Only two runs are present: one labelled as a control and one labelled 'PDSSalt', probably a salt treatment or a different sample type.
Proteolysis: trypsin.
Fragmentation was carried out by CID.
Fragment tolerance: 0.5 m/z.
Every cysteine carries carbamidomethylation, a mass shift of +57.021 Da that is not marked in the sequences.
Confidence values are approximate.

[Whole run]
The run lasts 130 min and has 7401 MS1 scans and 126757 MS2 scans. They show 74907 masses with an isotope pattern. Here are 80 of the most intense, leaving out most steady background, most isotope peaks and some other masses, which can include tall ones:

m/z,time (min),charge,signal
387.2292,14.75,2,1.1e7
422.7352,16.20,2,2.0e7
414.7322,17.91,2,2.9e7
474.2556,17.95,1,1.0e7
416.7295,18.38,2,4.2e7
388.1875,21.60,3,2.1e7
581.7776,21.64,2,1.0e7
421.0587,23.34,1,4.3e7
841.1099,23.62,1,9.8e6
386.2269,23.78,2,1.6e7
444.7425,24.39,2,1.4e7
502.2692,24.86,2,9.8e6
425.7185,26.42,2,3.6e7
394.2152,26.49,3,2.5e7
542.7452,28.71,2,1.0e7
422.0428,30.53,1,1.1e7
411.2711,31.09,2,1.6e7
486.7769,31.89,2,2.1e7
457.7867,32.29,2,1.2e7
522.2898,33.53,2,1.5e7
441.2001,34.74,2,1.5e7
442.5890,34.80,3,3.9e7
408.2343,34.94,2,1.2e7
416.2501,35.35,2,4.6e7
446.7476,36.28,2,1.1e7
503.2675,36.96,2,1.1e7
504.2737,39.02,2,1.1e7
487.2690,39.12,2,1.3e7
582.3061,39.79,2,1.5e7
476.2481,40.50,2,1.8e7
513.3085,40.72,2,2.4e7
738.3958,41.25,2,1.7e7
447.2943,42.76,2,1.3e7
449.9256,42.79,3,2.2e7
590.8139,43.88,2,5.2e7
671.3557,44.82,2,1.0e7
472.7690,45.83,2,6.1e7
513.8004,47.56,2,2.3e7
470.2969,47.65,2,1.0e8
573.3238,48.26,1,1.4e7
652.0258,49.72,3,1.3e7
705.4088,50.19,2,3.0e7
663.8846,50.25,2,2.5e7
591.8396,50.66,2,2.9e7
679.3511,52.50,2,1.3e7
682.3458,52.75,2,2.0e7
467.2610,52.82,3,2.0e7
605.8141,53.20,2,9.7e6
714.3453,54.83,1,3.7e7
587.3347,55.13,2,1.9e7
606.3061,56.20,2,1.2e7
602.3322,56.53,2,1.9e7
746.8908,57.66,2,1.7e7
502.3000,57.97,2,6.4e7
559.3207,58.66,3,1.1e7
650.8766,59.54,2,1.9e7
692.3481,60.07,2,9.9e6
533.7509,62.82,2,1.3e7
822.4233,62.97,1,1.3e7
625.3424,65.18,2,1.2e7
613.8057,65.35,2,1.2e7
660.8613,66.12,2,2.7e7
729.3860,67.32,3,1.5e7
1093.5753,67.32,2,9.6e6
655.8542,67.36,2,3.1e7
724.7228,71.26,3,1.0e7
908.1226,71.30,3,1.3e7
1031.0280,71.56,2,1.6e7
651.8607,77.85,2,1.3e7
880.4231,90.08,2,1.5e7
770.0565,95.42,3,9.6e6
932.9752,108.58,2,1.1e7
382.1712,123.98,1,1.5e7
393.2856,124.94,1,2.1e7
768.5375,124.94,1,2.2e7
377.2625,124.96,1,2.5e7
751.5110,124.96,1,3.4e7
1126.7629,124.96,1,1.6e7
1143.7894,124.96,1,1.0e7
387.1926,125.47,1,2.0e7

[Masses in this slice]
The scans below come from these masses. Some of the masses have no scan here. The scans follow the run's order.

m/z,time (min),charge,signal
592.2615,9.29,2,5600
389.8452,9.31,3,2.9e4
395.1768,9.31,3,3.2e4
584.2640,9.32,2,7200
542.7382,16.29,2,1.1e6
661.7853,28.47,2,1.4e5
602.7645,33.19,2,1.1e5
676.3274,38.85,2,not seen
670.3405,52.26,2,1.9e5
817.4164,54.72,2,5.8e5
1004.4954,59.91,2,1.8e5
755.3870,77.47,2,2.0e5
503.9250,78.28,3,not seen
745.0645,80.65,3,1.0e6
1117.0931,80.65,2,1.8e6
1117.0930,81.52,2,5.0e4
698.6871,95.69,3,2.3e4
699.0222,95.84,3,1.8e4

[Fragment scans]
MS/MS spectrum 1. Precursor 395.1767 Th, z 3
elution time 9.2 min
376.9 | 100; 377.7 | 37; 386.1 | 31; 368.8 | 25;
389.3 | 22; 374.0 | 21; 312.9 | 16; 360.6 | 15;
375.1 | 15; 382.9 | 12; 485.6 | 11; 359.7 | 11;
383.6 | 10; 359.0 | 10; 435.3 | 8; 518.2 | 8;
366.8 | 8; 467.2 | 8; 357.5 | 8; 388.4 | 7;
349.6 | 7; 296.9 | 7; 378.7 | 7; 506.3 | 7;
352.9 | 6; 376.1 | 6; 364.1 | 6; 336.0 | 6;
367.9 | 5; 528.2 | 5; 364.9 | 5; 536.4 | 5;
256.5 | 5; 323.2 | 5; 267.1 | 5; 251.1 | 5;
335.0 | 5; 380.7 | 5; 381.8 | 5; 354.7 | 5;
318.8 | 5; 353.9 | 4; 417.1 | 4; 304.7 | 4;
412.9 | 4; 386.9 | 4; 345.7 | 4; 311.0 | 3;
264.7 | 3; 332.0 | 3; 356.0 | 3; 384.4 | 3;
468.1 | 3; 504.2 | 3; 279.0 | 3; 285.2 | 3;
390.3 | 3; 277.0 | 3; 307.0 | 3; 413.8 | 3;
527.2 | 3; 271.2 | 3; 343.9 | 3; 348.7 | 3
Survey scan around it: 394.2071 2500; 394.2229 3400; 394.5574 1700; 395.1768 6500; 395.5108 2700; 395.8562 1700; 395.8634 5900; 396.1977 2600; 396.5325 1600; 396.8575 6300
Proposed peptide: LHM[Oxidation]GGGSDEHK - 95%
Interpreted peaks:
b8^2	386.1
parent-H2O^3	389.3

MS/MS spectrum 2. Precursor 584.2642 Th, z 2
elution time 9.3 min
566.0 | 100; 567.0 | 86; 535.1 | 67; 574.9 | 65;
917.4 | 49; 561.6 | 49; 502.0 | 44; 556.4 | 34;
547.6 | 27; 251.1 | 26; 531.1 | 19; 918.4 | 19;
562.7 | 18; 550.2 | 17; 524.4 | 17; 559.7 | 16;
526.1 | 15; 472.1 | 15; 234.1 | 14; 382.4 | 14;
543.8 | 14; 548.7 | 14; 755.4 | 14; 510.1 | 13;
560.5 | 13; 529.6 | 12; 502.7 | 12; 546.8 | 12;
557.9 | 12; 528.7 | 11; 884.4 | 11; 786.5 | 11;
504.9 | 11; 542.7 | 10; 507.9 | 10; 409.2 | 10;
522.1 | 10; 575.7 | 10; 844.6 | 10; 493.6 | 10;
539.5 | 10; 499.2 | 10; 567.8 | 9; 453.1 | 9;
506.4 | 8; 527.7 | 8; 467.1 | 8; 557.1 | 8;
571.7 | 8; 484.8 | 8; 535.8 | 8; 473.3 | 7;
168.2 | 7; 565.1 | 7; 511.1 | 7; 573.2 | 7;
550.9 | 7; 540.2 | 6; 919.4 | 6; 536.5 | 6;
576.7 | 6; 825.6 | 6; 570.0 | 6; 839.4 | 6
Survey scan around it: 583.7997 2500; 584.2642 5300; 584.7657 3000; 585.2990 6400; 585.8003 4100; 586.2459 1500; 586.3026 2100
Proposed peptide: LHMGGGSDEHK - 99%
Interpreted peaks:
y8	786.5
y9	917.4
b2	251.1
b3	382.4
b8	755.4
b9	884.4
parent-H2O^2	574.9
y9 iso1	918.4

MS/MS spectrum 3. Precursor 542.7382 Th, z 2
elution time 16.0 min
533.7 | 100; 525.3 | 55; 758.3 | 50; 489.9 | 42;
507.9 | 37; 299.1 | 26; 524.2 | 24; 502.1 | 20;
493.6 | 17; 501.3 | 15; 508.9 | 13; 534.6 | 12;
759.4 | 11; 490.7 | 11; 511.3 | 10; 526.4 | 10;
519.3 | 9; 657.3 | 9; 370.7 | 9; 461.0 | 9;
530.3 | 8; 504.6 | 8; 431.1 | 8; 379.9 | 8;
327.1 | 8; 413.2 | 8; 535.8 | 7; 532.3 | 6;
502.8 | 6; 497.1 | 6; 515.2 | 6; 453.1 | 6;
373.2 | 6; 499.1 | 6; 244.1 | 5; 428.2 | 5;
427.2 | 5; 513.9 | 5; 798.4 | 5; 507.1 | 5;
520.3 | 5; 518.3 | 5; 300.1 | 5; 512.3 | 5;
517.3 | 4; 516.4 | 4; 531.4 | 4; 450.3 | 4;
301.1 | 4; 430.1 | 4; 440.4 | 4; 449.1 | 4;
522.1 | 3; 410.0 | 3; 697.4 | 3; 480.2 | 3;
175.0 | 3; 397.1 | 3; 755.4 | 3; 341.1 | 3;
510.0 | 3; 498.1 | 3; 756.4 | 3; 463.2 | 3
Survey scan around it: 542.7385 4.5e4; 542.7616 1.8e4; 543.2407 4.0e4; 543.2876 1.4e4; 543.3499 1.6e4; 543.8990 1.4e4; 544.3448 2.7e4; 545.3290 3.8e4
Proposed peptide: YYTDETHR - 55%
Interpreted peaks:
y1	175.0
y3	413.2
y5	657.3
y6	758.3
b2	327.1
b3	428.2
y4-H2O	524.2
y6-H2O^2	370.7
b6-H2O	755.4
a2	299.1
b4-H2O or y4-NH3	525.3
parent-H2O^2	533.7
y6 iso1	759.4

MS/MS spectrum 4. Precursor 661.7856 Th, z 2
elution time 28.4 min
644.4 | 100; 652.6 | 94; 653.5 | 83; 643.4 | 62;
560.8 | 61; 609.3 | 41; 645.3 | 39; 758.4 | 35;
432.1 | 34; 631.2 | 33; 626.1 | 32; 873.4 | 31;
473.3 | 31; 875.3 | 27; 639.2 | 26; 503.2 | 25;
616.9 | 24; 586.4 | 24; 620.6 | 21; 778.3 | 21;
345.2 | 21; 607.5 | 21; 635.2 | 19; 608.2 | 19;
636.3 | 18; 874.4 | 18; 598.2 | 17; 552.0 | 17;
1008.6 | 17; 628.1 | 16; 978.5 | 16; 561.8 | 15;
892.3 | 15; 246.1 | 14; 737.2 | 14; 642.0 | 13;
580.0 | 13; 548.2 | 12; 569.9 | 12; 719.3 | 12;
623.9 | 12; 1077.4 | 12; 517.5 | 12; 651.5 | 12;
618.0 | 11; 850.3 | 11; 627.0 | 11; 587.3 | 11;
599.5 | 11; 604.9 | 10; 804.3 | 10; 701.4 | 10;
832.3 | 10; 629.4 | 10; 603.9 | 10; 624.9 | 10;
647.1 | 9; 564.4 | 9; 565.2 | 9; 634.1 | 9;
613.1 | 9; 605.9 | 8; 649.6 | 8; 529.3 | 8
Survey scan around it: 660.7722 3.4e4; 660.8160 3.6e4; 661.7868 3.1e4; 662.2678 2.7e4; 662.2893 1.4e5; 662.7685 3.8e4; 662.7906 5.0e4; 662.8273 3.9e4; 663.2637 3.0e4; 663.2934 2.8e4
Proposed peptide: SDSCDGDLQVAR - 99%
Interpreted peaks:
y2	246.1
y3	345.2
y4	473.3
y5	586.4
y6	701.4
y7	758.4
y8	873.4
y9^2	517.5
y10^2	560.8
b5	565.2
b7	737.2
b8	850.3
b9	978.5
b10	1077.4
b4-H2O	432.1
b8-H2O	832.3
parent-H2O^2	652.6
y5 iso1	587.3
y8 iso1	874.4

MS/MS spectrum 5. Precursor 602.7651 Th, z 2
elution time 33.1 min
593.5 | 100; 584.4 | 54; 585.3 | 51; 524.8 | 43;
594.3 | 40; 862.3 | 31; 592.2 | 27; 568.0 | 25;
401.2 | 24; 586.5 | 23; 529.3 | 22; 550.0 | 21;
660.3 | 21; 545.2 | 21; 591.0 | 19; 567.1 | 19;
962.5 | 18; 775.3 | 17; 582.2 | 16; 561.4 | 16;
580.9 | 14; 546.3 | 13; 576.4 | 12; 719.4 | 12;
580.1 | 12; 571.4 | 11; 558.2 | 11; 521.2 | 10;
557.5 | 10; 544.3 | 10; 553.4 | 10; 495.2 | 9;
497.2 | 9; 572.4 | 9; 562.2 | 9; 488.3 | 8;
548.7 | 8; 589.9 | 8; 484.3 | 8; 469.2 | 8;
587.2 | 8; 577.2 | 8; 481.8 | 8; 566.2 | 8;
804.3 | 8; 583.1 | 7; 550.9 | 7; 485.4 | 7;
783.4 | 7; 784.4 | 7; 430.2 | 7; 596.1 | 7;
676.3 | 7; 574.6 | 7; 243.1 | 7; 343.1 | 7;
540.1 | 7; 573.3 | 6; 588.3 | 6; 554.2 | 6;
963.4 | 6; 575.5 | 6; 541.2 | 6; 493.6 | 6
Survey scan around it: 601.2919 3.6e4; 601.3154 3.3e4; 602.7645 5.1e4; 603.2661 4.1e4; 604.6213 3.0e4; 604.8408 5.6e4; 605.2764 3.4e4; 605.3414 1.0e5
Proposed peptide: VGWSDDGSPER - 99%
Interpreted peaks:
y3	401.2
y4	488.3
y6	660.3
y7	775.3
y8	862.3
y9^2	524.8
y10^2	553.4
b3	343.1
b4	430.2
b8	804.3
y5 or b5	545.2
parent-H2O^2	593.5

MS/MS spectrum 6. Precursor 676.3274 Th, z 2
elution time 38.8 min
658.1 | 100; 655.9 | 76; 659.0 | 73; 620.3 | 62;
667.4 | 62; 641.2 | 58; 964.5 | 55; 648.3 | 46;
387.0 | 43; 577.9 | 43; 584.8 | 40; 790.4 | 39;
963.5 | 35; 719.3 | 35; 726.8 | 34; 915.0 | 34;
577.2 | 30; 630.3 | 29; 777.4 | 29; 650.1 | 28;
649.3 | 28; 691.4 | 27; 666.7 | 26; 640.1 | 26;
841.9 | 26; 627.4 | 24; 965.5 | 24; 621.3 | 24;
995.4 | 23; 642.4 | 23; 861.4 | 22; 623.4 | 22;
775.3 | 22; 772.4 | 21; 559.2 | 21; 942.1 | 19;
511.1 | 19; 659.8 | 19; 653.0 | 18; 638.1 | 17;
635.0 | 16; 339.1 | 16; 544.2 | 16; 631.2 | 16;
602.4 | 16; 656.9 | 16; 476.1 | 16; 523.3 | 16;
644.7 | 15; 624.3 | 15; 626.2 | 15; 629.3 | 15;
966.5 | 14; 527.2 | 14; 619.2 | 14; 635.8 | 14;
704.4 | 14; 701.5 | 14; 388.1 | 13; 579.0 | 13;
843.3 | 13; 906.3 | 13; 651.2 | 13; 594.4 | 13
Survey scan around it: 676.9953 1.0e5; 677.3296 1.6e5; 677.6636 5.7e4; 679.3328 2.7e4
Proposed peptide: TAALGYAADDEVR - 90%
Interpreted peaks:
y6	704.4
y7	775.3
y9	995.4
b6	577.2
b7	648.3
b8	719.3
b4-H2O	339.1
b6-H2O	559.2
b7-H2O	630.3
parent-H2O^2	667.4

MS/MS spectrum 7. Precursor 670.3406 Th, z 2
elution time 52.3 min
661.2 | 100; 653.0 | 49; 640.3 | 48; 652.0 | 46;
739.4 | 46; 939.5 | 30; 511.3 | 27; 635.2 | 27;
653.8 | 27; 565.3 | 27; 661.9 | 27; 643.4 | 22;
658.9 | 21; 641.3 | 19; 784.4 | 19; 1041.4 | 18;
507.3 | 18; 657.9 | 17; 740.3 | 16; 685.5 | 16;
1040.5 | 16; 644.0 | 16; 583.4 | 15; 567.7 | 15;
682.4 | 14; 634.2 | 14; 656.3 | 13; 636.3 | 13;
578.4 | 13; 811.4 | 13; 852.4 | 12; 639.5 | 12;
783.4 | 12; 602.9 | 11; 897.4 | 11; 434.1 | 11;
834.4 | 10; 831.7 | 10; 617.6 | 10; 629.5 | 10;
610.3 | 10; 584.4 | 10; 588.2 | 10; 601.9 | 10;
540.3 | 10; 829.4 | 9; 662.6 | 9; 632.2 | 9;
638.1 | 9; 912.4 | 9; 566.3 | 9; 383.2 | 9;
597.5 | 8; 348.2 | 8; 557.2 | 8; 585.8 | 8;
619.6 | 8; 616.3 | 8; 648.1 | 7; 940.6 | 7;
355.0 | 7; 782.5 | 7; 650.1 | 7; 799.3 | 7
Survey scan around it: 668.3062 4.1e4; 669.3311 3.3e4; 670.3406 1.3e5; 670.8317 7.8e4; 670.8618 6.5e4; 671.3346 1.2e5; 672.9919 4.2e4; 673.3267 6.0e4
Proposed peptide: EGLTSLVEYNSK - 99%
Interpreted peaks:
y3	348.2
y4	511.3
y5	640.3
y6	739.4
y7	852.4
y8	939.5
y9	1040.5
b8	829.4
y7-H2O	834.4
b4-H2O	383.2
b6-H2O	583.4
b7-H2O	682.4
b8-H2O	811.4
parent-H2O^2	661.2
y5 iso1	641.3
y6 iso1	740.3
y8 iso1	940.6

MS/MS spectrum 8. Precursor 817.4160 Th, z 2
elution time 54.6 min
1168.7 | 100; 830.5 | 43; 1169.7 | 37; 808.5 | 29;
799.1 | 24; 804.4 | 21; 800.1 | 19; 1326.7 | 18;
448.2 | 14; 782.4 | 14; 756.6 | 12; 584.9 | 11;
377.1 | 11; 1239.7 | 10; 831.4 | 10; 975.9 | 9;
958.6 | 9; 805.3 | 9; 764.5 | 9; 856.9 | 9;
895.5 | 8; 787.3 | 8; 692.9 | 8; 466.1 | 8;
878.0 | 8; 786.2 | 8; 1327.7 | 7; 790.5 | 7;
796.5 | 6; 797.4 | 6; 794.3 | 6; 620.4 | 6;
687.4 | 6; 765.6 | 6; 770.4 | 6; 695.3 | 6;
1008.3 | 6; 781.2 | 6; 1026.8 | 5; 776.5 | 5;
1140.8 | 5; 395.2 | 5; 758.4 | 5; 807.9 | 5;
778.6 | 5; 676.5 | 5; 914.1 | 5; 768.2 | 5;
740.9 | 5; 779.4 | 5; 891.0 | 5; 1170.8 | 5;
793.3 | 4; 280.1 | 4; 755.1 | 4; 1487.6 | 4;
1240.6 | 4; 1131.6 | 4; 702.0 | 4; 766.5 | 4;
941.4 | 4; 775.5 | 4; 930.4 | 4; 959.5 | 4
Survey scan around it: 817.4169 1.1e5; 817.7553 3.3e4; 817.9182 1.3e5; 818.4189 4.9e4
Proposed peptide: CFSAPLQPTEISGVK - 99%
Interpreted peaks:
y8	830.5
y9	958.6
y11	1168.7
y11^2	584.9
y12	1239.7
y12^2	620.4
y13	1326.7
b3	395.2
b4	466.1
b7	804.4
b10	1131.6
b14	1487.6
y9-NH3	941.4
b3-H2O	377.1
b4-H2O	448.2
b7-NH3	787.3
a2	280.1
a7	776.5
parent-H2O^2	808.5
b7 iso1	805.3
y8 iso1	831.4
y9 iso1	959.5
y11 iso1	1169.7
y12 iso1	1240.6
y13 iso1	1327.7

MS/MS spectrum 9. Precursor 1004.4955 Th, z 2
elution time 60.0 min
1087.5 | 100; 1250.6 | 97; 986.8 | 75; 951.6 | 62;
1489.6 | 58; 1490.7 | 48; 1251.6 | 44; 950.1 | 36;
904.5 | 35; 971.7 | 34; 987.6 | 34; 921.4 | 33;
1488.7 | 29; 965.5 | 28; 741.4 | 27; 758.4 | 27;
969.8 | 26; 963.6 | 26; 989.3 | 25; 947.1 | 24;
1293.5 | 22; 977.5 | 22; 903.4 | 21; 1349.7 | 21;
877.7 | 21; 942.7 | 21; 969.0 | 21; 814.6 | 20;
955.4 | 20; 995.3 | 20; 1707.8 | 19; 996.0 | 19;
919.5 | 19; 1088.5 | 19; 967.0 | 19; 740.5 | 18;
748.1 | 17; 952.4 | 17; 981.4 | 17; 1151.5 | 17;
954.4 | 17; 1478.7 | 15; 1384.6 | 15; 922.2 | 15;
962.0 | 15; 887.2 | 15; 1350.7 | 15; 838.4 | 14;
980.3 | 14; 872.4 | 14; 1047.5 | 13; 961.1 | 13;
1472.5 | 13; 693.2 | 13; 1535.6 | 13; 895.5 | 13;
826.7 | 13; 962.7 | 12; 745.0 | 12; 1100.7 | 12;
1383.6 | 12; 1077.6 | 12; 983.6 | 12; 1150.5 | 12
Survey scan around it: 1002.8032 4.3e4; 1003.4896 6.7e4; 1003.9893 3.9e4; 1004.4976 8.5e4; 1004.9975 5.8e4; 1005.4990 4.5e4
Proposed peptide: NSVATGEVYPLELADSGASK - 90%
Interpreted peaks:
y11	1087.5
y12	1250.6
y13	1349.7
y14	1478.7
y15	1535.6
y17	1707.8
b8	758.4
b9	921.4
b8-NH3	741.4
b9-H2O	903.4
b9 iso1	922.2
y11 iso1	1088.5
y12 iso1	1251.6
y13 iso1	1350.7

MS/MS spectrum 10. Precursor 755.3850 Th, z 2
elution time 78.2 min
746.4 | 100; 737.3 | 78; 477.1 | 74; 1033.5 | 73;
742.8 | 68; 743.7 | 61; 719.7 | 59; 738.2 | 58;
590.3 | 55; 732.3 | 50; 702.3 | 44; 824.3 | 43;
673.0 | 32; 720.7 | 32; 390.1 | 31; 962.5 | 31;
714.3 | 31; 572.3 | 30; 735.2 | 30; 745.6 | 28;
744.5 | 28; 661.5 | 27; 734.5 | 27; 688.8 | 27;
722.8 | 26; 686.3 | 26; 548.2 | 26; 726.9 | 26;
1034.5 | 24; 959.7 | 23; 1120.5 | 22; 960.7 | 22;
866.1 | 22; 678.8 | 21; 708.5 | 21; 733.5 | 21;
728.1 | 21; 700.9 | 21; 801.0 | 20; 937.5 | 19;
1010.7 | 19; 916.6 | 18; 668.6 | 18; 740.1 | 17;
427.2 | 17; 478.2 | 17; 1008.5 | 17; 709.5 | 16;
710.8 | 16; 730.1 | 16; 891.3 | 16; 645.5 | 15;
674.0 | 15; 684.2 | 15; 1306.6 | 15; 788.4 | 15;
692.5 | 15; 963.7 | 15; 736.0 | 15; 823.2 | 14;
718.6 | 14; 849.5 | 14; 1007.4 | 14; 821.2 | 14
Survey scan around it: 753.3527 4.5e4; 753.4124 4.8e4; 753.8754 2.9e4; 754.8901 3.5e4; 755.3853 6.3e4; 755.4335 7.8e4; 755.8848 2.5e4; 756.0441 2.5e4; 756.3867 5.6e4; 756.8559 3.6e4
Proposed peptide: DIAMAALYLASDAGK - 99%
Interpreted peaks:
y4	390.1
y5	477.1
y6	548.2
y8	824.3
y9	937.5
y10	1008.5
b7	686.3
b8	849.5
b9	962.5
b10	1033.5
b11	1120.5
b13	1306.6
parent-H2O^2	746.4
y5 iso1	478.2
b9 iso1	963.7
b10 iso1	1034.5

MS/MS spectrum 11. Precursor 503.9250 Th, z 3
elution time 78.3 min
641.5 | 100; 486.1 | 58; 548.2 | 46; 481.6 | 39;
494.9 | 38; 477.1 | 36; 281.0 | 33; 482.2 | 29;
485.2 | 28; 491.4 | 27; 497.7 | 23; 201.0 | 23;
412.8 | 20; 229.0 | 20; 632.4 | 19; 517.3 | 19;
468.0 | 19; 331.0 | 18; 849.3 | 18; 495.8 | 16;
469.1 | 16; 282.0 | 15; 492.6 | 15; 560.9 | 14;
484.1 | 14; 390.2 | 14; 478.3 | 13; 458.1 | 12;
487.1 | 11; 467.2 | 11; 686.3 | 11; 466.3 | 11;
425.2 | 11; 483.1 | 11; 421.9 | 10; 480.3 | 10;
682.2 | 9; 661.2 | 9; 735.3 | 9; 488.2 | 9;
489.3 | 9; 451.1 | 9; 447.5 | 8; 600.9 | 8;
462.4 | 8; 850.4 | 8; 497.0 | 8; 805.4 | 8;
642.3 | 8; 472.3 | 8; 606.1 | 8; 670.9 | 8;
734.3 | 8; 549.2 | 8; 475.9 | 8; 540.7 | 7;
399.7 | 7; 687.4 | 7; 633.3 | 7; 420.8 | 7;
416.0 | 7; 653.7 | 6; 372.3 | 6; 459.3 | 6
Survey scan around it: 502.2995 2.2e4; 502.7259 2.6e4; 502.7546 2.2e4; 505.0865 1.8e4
The same neutral mass as scan 10, in a different charge state and at about the same time. Shared peaks include that scan's b7, b8, y4, y5 and y6.
Proposed peptide: DIAMAALYLASDAGK - 99%
Interpreted peaks:
y4	390.2
y5	477.1
y6	548.2
y7	661.2
y7^2	331.0
y8^2	412.8
y13^2	641.5
b2	229.0
b7	686.3
b8	849.3
b8^2	425.2
b9^2	481.6
b10^2	517.3
b11^2	560.9
b13^2	653.7
b14^2	682.2
b5-H2O	484.1
a2	201.0
y5 iso1	478.3
y6 iso1	549.2
b8 iso1	850.4

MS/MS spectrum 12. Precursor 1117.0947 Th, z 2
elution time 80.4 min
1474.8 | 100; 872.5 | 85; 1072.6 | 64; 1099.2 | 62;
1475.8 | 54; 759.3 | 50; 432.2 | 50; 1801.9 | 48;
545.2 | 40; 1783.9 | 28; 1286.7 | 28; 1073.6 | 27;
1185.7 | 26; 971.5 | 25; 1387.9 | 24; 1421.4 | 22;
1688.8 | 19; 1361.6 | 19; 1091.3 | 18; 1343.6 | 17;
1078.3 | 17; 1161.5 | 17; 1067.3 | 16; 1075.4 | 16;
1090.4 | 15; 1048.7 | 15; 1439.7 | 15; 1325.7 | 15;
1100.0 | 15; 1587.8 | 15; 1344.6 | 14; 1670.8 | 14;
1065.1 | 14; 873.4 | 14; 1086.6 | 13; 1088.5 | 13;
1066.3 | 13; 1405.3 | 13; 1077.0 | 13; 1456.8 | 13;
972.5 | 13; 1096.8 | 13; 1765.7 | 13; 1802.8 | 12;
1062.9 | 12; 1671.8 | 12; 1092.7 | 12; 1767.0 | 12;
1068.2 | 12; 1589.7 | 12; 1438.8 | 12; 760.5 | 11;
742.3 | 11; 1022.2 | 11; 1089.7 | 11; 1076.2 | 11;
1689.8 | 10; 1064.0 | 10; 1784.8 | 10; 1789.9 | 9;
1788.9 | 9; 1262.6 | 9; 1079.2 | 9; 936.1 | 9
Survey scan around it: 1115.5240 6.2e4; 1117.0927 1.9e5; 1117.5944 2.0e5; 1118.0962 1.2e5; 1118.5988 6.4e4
Proposed peptide: VDTESNISTTLTVLDVLPSTK - 99%
Interpreted peaks:
y4	432.2
y5	545.2
y8	872.5
y9	971.5
y10	1072.6
y11	1185.7
y12	1286.7
y14	1474.8
y15	1587.8
y17	1788.9
b11	1161.5
b12	1262.6
b13	1361.6
b15	1589.7
b16	1688.8
b17	1801.9
b7-NH3	742.3
b13-H2O	1343.6
b16-H2O	1670.8
b17-H2O	1783.9
y7 or b7	759.3
y14-H2O or b14-H2O	1456.8
y8 iso1	873.4
y9 iso1	972.5
y10 iso1	1073.6
y14 iso1	1475.8
b16 iso1	1689.8
y17 iso1	1789.9
b17 iso1	1802.8

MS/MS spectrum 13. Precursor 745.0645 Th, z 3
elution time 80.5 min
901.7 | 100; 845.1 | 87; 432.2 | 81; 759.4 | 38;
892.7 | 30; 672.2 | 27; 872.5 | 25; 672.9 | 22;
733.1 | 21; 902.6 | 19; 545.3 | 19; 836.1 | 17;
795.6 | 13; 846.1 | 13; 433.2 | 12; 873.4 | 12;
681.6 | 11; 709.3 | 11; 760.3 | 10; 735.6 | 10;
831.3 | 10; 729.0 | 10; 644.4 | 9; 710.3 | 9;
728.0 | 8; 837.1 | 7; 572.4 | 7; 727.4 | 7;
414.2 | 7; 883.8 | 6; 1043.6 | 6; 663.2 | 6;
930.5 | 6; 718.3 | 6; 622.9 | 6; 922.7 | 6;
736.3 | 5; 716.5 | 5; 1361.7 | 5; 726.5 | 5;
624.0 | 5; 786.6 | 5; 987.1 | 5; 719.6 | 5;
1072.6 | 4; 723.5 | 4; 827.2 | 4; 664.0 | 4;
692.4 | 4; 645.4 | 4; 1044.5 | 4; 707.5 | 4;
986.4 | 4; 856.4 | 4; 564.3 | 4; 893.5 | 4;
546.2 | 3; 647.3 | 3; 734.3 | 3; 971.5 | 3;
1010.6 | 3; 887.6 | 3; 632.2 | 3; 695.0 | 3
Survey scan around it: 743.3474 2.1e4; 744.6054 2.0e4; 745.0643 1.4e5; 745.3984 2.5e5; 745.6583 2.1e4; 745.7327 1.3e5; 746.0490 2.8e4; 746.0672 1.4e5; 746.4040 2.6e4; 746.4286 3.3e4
Same neutral mass as scan 12, in a different charge state and at about the same time. The peaks in common include scan 12's b13, y4, y5, y8, y9 and y10.
Proposed peptide: VDTESNISTTLTVLDVLPSTK - 90%
Interpreted peaks:
y4	432.2
y5	545.3
y6	644.4
y7	759.4
y8	872.5
y9	971.5
y10	1072.6
b13	1361.7
b13^2	681.6
b15^2	795.6
b16^2	845.1
b17^2	901.7
y4-H2O	414.2
b13-H2O^2	672.2
b16-H2O^2	836.1
b14-H2O^2 or y14-H2O^2	729.0
y4 iso1	433.2
y5 iso1	546.2
y6 iso1	645.4
y7 iso1	760.3
y8 iso1	873.4

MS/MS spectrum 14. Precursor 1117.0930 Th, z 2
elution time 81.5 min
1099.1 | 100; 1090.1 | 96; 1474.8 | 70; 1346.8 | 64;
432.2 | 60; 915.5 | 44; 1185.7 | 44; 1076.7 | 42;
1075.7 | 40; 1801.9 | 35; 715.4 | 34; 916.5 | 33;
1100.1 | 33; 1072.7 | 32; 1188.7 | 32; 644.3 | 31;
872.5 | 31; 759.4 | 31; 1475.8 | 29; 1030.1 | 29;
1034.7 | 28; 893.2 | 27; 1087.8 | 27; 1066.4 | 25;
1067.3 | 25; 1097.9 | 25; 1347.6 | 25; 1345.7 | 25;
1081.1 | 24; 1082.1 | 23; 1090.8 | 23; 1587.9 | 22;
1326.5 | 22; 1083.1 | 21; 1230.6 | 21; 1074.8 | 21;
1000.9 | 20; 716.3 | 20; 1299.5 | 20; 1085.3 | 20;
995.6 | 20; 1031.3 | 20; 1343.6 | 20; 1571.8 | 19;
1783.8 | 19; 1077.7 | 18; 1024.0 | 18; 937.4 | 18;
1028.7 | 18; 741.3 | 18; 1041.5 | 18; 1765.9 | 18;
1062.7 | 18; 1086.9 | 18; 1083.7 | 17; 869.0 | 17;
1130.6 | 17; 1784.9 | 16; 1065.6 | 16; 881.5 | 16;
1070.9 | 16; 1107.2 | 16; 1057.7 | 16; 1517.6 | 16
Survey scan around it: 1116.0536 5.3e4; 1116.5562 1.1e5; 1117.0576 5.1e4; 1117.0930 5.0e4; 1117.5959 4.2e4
The same neutral mass as scan 13, at another charge. The peaks in common include that scan's y4, y6, y8 and y10.
Proposed peptide: VDTESNISTTLTVLDVLPSTK - 90%
Interpreted peaks:
y4	432.2
y6	644.3
y8	872.5
y10	1072.7
y11	1185.7
y14	1474.8
y15	1587.9
b17	1801.9
b7-H2O	741.3
b13-H2O	1343.6
b15-H2O	1571.8
b17-H2O	1783.8
y7 or b7	759.4
y14 iso1	1475.8

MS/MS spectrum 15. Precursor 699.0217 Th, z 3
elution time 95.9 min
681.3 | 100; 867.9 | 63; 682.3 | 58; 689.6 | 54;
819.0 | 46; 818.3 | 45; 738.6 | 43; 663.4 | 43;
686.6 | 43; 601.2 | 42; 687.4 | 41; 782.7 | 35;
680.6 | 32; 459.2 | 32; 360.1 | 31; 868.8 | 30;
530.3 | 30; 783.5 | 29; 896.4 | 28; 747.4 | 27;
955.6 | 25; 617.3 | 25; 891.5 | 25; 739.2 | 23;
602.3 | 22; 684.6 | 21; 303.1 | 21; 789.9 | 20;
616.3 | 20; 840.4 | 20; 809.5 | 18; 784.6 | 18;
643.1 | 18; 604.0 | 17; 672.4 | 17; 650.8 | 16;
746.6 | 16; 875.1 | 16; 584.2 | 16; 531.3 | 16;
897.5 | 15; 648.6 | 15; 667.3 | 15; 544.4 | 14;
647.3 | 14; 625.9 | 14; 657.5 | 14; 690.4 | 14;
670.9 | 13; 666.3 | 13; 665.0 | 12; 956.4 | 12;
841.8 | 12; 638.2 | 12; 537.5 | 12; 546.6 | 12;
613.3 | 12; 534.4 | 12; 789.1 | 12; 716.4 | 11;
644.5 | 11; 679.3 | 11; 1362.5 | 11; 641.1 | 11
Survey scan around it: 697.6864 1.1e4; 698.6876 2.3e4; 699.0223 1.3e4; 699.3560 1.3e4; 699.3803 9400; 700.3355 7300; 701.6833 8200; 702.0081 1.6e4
Proposed peptide: ALEGEFVDAFAETLAAVGQR via the M+1 peak - 90%
Interpreted peaks:
y2	303.1
y3	360.1
y4	459.2
y5	530.3
y6	601.2
y12^2	617.3
y18^2	955.6
b6	647.3
b14^2	747.4
b15^2	782.7
b16^2	818.3
b17^2	867.9
b18^2	896.4
y6-NH3	584.2
b13-H2O	1362.5
b14-H2O^2	738.6
b16-H2O^2	809.5
y6 iso1	602.3

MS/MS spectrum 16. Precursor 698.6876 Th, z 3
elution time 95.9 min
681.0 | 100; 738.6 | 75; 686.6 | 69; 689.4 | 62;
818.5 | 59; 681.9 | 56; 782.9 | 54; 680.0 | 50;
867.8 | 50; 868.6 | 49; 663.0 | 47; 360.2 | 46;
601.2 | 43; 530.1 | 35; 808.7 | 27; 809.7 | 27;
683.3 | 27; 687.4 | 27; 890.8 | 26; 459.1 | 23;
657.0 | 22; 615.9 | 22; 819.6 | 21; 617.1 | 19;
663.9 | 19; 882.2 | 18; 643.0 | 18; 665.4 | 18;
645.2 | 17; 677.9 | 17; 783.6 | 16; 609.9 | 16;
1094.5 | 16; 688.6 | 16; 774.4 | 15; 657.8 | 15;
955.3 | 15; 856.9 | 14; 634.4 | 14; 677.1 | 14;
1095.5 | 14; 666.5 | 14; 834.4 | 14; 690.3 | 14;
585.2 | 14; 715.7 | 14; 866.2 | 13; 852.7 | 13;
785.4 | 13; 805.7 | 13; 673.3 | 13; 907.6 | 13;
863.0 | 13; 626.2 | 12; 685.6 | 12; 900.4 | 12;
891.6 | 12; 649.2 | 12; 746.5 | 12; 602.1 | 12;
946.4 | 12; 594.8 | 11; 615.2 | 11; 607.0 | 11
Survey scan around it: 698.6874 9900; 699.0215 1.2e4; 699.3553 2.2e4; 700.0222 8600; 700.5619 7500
Proposed peptide: ALEGEFVDAFAETLAAVGQR - 90%
Interpreted peaks:
y3	360.2
y4	459.1
y5	530.1
y6	601.2
y17^2	890.8
y18^2	955.3
b15^2	782.9
b16^2	818.5
b17^2	867.8
b14-H2O^2	738.6
y6 iso1	602.1

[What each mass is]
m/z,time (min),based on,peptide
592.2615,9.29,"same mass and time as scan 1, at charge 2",LHM[Oxidation]GGGSDEHK
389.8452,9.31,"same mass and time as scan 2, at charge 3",LHMGGGSDEHK
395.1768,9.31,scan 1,LHM[Oxidation]GGGSDEHK
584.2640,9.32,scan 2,LHMGGGSDEHK
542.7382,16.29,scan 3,YYTDETHR (uncertain)
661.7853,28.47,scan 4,SDSCDGDLQVAR
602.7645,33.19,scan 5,VGWSDDGSPER
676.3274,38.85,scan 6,TAALGYAADDEVR
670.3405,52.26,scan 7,EGLTSLVEYNSK
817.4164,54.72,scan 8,CFSAPLQPTEISGVK
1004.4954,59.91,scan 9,NSVATGEVYPLELADSGASK
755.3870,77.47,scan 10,DIAMAALYLASDAGK
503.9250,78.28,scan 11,DIAMAALYLASDAGK
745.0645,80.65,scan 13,VDTESNISTTLTVLDVLPSTK
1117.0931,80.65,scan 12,VDTESNISTTLTVLDVLPSTK
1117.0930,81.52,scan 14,VDTESNISTTLTVLDVLPSTK
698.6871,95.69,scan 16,ALEGEFVDAFAETLAAVGQR
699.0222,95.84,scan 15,ALEGEFVDAFAETLAAVGQR via the M+1 peak